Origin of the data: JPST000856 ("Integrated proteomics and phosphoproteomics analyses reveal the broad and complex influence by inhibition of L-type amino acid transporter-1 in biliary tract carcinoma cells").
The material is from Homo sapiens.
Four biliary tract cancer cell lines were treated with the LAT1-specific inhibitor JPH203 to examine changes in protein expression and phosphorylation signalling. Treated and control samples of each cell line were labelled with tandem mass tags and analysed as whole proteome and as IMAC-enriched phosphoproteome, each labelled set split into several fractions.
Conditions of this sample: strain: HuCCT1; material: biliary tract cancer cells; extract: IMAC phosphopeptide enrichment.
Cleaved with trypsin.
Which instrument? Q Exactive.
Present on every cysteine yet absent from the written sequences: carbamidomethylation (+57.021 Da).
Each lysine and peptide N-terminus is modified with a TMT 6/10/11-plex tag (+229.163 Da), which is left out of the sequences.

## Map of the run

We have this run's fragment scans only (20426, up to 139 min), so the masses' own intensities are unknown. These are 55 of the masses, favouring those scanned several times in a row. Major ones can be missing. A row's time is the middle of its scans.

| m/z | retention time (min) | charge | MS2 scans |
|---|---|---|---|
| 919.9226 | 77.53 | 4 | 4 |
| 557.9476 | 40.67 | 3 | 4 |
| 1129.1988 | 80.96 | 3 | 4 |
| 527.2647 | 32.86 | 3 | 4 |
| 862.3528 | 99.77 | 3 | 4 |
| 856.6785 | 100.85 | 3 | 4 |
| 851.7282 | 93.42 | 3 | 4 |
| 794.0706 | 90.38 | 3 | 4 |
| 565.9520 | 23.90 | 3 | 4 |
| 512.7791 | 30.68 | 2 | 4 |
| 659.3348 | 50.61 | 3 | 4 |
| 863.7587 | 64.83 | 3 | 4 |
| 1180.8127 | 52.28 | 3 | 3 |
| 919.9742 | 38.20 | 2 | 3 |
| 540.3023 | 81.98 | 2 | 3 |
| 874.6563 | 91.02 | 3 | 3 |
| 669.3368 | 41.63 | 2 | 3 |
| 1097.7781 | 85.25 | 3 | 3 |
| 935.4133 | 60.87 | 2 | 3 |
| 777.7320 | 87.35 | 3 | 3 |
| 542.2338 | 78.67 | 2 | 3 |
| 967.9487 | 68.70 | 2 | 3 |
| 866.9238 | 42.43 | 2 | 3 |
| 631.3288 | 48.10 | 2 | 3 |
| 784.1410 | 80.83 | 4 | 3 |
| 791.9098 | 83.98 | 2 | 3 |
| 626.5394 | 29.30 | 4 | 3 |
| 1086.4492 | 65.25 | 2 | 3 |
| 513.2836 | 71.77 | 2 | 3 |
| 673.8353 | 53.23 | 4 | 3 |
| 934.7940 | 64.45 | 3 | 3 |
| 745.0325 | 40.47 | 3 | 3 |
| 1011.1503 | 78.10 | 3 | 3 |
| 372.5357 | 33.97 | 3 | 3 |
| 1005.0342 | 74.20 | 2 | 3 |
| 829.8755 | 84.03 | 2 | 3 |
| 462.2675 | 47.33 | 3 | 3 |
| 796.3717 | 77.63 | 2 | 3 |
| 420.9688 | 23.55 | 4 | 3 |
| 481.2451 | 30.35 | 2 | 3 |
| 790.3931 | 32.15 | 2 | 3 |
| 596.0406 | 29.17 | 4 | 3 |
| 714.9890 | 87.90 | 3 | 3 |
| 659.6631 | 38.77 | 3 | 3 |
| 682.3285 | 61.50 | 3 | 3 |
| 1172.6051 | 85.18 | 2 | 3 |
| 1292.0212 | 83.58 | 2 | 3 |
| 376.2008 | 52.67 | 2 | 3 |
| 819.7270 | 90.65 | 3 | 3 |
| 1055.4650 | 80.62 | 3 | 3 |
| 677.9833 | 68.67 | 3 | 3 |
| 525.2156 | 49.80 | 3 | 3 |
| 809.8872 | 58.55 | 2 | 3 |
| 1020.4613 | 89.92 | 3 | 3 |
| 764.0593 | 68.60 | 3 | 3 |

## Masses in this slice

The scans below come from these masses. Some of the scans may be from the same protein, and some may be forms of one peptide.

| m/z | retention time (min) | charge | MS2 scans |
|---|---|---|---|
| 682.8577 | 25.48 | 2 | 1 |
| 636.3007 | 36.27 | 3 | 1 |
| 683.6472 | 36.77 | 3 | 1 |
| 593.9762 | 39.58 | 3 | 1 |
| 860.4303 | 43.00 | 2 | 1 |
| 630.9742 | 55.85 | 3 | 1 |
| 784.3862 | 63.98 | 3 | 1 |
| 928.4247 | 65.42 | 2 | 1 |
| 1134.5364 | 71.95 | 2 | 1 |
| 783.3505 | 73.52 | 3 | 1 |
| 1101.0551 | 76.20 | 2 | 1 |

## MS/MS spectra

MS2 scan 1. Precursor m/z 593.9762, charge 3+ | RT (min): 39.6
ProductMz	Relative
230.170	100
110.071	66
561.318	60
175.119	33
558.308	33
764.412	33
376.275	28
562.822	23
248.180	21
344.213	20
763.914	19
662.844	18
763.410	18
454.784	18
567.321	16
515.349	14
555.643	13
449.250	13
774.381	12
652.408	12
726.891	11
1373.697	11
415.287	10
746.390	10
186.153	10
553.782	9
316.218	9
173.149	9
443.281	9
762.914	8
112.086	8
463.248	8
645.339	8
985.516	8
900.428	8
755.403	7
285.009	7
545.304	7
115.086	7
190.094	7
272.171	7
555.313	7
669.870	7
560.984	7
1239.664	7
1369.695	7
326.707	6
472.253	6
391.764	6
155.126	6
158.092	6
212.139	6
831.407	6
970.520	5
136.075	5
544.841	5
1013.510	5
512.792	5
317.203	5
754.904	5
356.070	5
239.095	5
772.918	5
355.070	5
Peak assignments:
- 376.275: y1
- 391.764: y4++
- 344.213: b1
- 443.281: b2
- 558.308: b3
- 645.339: b4
- 774.381: b5
- 831.407: b6
- 515.349: y2-NH3
- 652.408: y3-NH3
- 326.707: y3-NH3++
- 454.784: y6-H3PO4++
- 562.822: y8-H3PO4++
- 1239.664: y9-H3PO4
- 669.870: y10-H3PO4++
- 900.428: b7-H3PO4
- 1013.510: b8-H3PO4
- 316.218: a1
- 415.287: a2
- 746.390: a5
- 561.318: precursor-H3PO4+++
- 110.071: Imm-H
- 112.086: Imm-R-NH3
- 230.170: cleaved tag
Interpretation: NVDSEGS[+79.9663]LHRK
Estimated probability: 99%
Lower-ranked matches: nothing close
Protein: Pleckstrin homology domain-containing family H member 1 (PLEKHH1, Q9ULM0)

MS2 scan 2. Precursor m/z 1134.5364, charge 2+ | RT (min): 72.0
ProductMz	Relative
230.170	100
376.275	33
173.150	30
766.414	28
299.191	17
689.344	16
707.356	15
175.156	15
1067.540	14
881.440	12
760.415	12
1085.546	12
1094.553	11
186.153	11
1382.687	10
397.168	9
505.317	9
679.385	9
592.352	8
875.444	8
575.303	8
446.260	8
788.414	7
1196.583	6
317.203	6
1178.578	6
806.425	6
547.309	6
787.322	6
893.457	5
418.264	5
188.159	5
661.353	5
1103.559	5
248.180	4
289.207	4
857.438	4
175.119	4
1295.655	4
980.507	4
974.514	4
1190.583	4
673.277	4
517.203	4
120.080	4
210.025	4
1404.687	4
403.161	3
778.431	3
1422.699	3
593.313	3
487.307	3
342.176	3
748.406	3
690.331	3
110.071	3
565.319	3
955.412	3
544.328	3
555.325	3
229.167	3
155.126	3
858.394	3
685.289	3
Peak assignments:
- 376.275: y1
- 505.317: y2
- 592.352: y3
- 679.385: y4
- 766.414: y5
- 881.440: y6
- 980.507: y7
- 1067.540: y8
- 1196.583: y9
- 1295.655: y10
- 1382.687: y11
- 397.168: b1
- 673.277: b3
- 787.322: b4
- 487.307: y2-H2O
- 748.406: y5-H2O
- 1178.578: y9-H2O
- 446.260: b2-H3PO4
- 575.303: b3-H3PO4
- 689.344: b4-H3PO4
- 788.414: b5-H3PO4
- 875.444: b6-H3PO4
- 955.412: b6-H2O
- 974.514: b7-H3PO4
- 1103.559: b8-H3PO4
- 1190.583: b9-H3PO4
- 1404.687: b11-H3PO4
- 1085.546: precursor-H3PO4++
- 120.080: Imm-F
- 230.170: cleaved tag
Interpretation: S[+79.9663]FENVSVESVDSSSEK
Estimated probability: 99%
Lower-ranked matches: nothing close
Protein: Rho GTPase-activating protein 29 (ARHGAP29, Q52LW3)

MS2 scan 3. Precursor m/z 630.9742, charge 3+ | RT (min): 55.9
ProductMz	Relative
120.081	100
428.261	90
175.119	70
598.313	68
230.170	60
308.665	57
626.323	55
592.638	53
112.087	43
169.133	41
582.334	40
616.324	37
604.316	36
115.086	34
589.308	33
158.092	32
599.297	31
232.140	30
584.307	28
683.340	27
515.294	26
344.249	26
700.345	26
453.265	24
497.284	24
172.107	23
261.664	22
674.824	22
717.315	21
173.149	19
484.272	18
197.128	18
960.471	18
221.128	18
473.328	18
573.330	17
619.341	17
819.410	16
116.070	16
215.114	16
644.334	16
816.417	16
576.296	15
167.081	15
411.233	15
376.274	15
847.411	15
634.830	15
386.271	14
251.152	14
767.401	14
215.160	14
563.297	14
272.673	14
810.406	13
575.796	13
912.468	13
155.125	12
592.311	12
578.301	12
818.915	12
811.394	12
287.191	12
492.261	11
Peak assignments:
- 175.119: y1
- 232.140: y2
- 428.261: y4
- 515.294: y5
- 644.334: y6
- 386.271: b1
- 251.152: b2++
- 616.324: b3
- 308.665: b3++
- 158.092: y1-NH3
- 215.114: y2-NH3
- 411.233: y4-NH3
- 497.284: y5-H2O
- 626.323: y6-H2O
- 589.308: y10-H3PO4++
- 484.272: b2-NH3
- 599.297: b3-NH3
- 683.340: b9-H3PO4++
- 598.313: precursor-H3PO4+++
- 169.133: PV-CO internal
- 197.128: PV internal
- 112.087: Imm-R-NH3
- 120.081: Imm-F
- 230.170: cleaved tag
Interpretation: RDN[+0.9840]T[+79.9663]FFRESPVGR
Estimated probability: 90%
Lower-ranked matches: nothing close
Protein: Periphilin-1 (PPHLN1, Q8NEY8)

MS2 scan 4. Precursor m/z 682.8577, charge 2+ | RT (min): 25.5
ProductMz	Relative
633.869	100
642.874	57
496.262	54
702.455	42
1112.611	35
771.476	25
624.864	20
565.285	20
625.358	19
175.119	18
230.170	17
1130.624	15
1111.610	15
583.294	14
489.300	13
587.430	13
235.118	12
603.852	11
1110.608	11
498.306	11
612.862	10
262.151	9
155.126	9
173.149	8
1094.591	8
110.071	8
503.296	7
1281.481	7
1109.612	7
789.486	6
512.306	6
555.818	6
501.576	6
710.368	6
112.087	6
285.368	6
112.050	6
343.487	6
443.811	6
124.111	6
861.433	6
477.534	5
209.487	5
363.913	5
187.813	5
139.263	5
Peak assignments:
- 175.119: y1
- 262.151: y2
- 496.262: y4
- 587.430: b1
- 702.455: b2
- 565.285: y5-H3PO4
- 771.476: b3-H3PO4
- 503.296: b5-H3PO4++
- 633.869: precursor-H3PO4++
- 235.118: PH internal
- 110.071: Imm-H
- 112.087: Imm-R-NH3
- 230.170: cleaved tag
Interpretation: KDS[+79.9663]PHSR
Estimated probability: 99%
Lower-ranked matches: nothing close
Protein: Periphilin-1 (PPHLN1, Q8NEY8)

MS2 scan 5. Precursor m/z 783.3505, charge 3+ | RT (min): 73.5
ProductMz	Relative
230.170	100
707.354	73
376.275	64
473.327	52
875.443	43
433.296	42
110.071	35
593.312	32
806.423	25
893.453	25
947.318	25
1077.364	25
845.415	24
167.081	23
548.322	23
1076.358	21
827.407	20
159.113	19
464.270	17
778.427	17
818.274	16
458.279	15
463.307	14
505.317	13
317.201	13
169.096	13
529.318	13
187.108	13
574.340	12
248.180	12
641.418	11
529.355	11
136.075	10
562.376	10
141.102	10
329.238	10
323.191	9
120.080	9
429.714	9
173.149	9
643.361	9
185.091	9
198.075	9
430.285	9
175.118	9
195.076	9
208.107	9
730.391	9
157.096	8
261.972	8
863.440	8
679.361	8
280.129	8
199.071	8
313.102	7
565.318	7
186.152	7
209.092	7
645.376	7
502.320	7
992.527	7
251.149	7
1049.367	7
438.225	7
Peak assignments:
- 376.275: y1
- 505.317: y2
- 317.201: b1
- 464.270: b2
- 593.312: b3
- 707.354: b4
- 806.423: b5
- 893.453: b6
- 992.527: b7
- 574.340: y3-H3PO4
- 875.443: b6-H2O
- 565.318: a3
- 679.361: a4
- 778.427: a5
- 120.080: Imm-F
- 230.170: cleaved tag
Interpretation: SFENVSVES[+79.9663]VDSSS[+79.9663]EK
Estimated probability: 35%
Lower-ranked matches: SFENVSVESVDS[+79.9663]SS[+79.9663]EK 20%; SFENVSVESVDSS[+79.9663]S[+79.9663]EK 20%; SFENVSVES[+79.9663]VDS[+79.9663]SSEK 10%
Protein: Rho GTPase-activating protein 29 (ARHGAP29, Q52LW3)

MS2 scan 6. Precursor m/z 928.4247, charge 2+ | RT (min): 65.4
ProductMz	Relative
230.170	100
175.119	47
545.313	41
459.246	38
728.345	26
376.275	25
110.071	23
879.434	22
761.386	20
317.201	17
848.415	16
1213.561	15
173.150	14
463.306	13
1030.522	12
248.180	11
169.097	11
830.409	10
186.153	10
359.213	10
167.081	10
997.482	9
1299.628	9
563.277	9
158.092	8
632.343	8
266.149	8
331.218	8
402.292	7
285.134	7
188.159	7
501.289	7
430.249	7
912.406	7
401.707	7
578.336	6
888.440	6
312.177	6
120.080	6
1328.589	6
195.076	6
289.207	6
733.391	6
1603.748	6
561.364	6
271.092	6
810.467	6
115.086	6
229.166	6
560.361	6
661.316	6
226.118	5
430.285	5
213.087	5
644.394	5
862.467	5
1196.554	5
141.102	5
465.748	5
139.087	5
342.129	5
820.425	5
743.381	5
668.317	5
Peak assignments:
- 175.119: y1
- 312.177: y2
- 459.246: y3
- 728.345: y6
- 317.201: b1
- 430.285: b2
- 545.313: b3
- 632.343: b4
- 761.386: b5
- 848.415: b6
- 158.092: y1-NH3
- 997.482: y9-H3PO4
- 1213.561: y11-H3PO4
- 1328.589: y12-H3PO4
- 743.381: b5-H2O
- 830.409: b6-H2O
- 1030.522: b8-H3PO4
- 1299.628: b11-H3PO4
- 289.207: a1
- 402.292: a2
- 733.391: a5
- 820.425: a6
- 879.434: precursor-H3PO4++
- 285.134: FH internal
- 110.071: Imm-H
- 120.080: Imm-F
- 230.170: cleaved tag
Interpretation: SLDSESIS[+79.9663]PGDFHR
Estimated probability: 98%
Lower-ranked matches: nothing close
Protein: Rho GTPase-activating protein 29 (ARHGAP29, Q52LW3)

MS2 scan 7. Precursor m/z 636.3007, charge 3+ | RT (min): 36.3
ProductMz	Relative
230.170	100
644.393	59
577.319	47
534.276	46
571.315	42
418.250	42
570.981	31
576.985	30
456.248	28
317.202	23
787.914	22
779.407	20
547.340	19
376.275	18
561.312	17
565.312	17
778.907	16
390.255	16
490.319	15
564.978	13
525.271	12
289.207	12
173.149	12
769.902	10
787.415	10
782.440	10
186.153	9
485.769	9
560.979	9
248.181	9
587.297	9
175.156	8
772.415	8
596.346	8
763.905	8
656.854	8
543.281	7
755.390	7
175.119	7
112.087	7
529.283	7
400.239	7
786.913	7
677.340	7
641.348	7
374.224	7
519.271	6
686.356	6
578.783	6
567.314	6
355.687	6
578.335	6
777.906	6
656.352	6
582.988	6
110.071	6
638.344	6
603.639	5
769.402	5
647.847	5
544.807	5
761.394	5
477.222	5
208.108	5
Peak assignments:
- 376.275: y1
- 490.319: y2
- 547.340: y3
- 644.393: y4
- 317.202: b1
- 418.250: b2
- 400.239: b2-H2O
- 641.348: b5-H3PO4
- 755.390: b6-H3PO4
- 456.248: b7-H3PO4++
- 289.207: a1
- 390.255: a2
- 603.639: precursor-H3PO4+++
- 112.087: Imm-R-NH3
- 230.170: cleaved tag
Interpretation: STPGS[+79.9663]NRSS[+79.9663]PGNK
Estimated probability: 60%
Lower-ranked matches: ST[+79.9663]PGSNRSS[+79.9663]PGNK 15%; STPGS[+79.9663]NRS[+79.9663]SPGNK 15%
Protein: Isoform 4 of Zinc finger protein 185 (ZNF185, O15231-4) (or a close relative)

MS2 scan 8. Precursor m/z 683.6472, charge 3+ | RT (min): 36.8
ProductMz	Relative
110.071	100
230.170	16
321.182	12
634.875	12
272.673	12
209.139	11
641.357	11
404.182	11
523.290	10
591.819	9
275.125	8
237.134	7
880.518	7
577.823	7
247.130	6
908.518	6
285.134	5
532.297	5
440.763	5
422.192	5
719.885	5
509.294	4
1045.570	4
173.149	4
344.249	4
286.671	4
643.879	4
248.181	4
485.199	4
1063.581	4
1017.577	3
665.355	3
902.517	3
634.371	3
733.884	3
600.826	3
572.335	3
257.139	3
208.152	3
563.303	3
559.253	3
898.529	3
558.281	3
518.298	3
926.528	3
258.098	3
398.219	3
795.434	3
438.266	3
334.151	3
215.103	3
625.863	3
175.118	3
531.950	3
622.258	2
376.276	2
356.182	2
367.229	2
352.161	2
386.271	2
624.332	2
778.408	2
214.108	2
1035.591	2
Peak assignments:
- 485.199: y4
- 622.258: y5
- 386.271: b1
- 572.335: b3
- 286.671: b3++
- 641.357: b4-H3PO4
- 321.182: b4-H3PO4++
- 795.434: b6-H3PO4
- 398.219: b6-H3PO4++
- 908.518: b7-H3PO4
- 1045.570: b8-H3PO4
- 523.290: b8-H3PO4++
- 591.819: b9-H3PO4++
- 665.355: b10-H3PO4++
- 733.884: b11-H3PO4++
- 209.139: HV-CO internal
- 215.103: VD internal
- 237.134: HV internal
- 247.130: HH-CO internal
- 257.139: HF-CO internal
- 275.125: HH internal
- 285.134: HF internal
- 352.161: HVD internal
- 422.192: HHF internal
- 559.253: HHFH internal
- 110.071: Imm-H
- 230.170: cleaved tag
Interpretation: RGES[+79.9663]PGLHHFHHVDD
Estimated probability: 99%
Lower-ranked matches: nothing close
Protein: Isoform 5 of Regulation of nuclear pre-mRNA domain-containing protein 2 (RPRD2, Q5VT52-5)

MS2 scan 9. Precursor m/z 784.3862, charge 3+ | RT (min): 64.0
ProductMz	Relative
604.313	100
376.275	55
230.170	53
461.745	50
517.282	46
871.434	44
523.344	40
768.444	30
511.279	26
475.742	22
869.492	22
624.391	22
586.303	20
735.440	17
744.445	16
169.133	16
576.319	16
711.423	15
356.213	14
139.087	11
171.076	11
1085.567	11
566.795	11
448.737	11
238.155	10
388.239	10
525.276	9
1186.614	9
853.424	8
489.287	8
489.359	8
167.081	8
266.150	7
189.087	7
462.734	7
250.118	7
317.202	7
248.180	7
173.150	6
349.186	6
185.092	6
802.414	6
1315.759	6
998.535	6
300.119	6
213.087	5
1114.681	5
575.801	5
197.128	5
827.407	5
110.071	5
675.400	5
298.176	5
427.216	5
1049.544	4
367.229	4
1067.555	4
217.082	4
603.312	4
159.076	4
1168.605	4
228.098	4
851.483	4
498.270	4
Peak assignments:
- 376.275: y1
- 523.344: y2
- 624.391: y3
- 711.423: y4
- 356.213: y4++
- 768.444: y5
- 869.492: y6
- 998.535: y7
- 1085.567: y8
- 1186.614: y9
- 317.202: b1
- 388.239: b2
- 517.282: b3
- 604.313: b4
- 802.414: b6
- 851.483: y6-H2O
- 586.303: b4-H2O
- 871.434: b7-H3PO4
- 1067.555: b9-H3PO4
- 1168.605: b10-H3PO4
- 489.287: a3
- 576.319: a4
- 159.076: TG internal
- 167.081: SP-H2O internal
- 169.133: PV-CO internal
- 171.076: TS-H2O internal
- 185.092: SP internal
- 189.087: TS internal
- 197.128: PV internal
- 217.082: ES internal
- 298.176: PVT internal
- 230.170: cleaved tag
Interpretation: SAESPTS[+79.9663]PVTSETGSTFK
Estimated probability: 95%
Lower-ranked matches: nothing close
Protein: A-kinase anchor protein 12 (AKAP12, Q02952)

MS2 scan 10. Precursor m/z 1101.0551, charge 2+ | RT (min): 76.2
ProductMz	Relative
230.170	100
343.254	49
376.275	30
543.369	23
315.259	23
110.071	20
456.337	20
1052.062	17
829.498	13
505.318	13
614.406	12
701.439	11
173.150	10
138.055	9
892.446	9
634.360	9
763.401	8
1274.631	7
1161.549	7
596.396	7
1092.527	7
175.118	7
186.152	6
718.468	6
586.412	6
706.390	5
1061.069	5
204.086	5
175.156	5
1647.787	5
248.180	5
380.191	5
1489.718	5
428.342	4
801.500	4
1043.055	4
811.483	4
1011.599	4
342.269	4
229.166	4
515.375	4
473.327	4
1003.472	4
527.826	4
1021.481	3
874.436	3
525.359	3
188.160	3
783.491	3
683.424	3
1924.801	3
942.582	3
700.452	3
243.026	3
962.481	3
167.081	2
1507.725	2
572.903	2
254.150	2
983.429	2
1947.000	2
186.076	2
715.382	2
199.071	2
Peak assignments:
- 376.275: y1
- 505.318: y2
- 634.360: y3
- 763.401: y4
- 892.446: y5
- 1021.481: y6
- 1092.527: y7
- 343.254: b1
- 456.337: b2
- 543.369: b3
- 614.406: b4
- 701.439: b5
- 829.498: b6
- 942.582: b7
- 874.436: y5-H2O
- 1003.472: y6-H2O
- 1161.549: y8-H3PO4
- 1274.631: y9-H3PO4
- 1489.718: y11-H3PO4
- 1647.787: y13-H3PO4
- 525.359: b3-H2O
- 596.396: b4-H2O
- 683.424: b5-H2O
- 811.483: b6-H2O
- 1011.599: b8-H3PO4
- 315.259: a1
- 428.342: a2
- 515.375: a3
- 586.412: a4
- 801.500: a6
- 1052.062: precursor-H3PO4++
- 230.170: cleaved tag
Interpretation: LLSASQLS[+79.9663]AEEEEEK
Estimated probability: 99%
Lower-ranked matches: nothing close
Protein: Homeobox protein Hox-B6 (HOXB6, P17509)

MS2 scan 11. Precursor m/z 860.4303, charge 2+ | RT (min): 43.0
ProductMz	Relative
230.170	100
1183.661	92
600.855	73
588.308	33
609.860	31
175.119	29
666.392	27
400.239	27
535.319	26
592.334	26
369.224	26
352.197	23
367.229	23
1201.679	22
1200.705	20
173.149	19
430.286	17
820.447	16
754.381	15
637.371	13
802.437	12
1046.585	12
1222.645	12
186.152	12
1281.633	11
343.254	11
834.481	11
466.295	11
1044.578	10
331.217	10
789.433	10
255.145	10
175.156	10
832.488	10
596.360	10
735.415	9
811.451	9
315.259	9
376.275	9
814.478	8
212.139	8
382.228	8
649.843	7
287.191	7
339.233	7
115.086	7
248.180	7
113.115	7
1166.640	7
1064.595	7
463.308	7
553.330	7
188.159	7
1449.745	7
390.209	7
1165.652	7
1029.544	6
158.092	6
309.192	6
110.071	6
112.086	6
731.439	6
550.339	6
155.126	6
Peak assignments:
- 376.275: y1
- 463.308: y2
- 550.339: y3
- 637.371: y4
- 1222.645: y11
- 331.217: b1
- 400.239: b2-H3PO4
- 230.170: cleaved tag
Interpretation: TS[+79.9663]PSSGSAVSSSK
Estimated probability: 90%
Lower-ranked matches: nothing close
Protein: Periphilin-1 (PPHLN1, Q8NEY8)

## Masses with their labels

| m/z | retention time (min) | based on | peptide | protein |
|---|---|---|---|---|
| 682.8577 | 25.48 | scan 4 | KDS[+79.9663]PHSR | PPHLN1 |
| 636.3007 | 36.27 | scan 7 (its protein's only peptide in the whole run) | STPGS[+79.9663]NRSS[+79.9663]PGNK (site uncertain) | ZNF185 (or a close relative) (rests on one peptide) |
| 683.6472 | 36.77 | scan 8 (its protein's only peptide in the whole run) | RGES[+79.9663]PGLHHFHHVDD | RPRD2 (rests on one peptide) |
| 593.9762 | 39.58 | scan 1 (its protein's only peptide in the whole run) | NVDSEGS[+79.9663]LHRK | PLEKHH1 (rests on one peptide) |
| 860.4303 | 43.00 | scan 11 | TS[+79.9663]PSSGSAVSSSK | PPHLN1 |
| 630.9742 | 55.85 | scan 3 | RDN[+0.9840]T[+79.9663]FFRESPVGR | PPHLN1 |
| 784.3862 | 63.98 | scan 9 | SAESPTS[+79.9663]PVTSETGSTFK | AKAP12 |
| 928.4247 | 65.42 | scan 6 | SLDSESIS[+79.9663]PGDFHR | ARHGAP29 |
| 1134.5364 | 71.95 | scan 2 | S[+79.9663]FENVSVESVDSSSEK | ARHGAP29 |
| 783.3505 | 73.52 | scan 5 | SFENVSVES[+79.9663]VDSSS[+79.9663]EK (site uncertain) | ARHGAP29 |
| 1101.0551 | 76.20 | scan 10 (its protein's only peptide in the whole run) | LLSASQLS[+79.9663]AEEEEEK | HOXB6 (rests on one peptide) |

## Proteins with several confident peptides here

- Scans 2, 5 and 6: 2 peptides of Rho GTPase-activating protein 29 (ARHGAP29, Q52LW3). These scans cover residues 171-186 and 552-565 of its 1261 residues.
- Scans 3, 4 and 11: 3 peptides of Periphilin-1 (PPHLN1, Q8NEY8). These scans cover residues 125-144 and 204-216 of its 458 residues.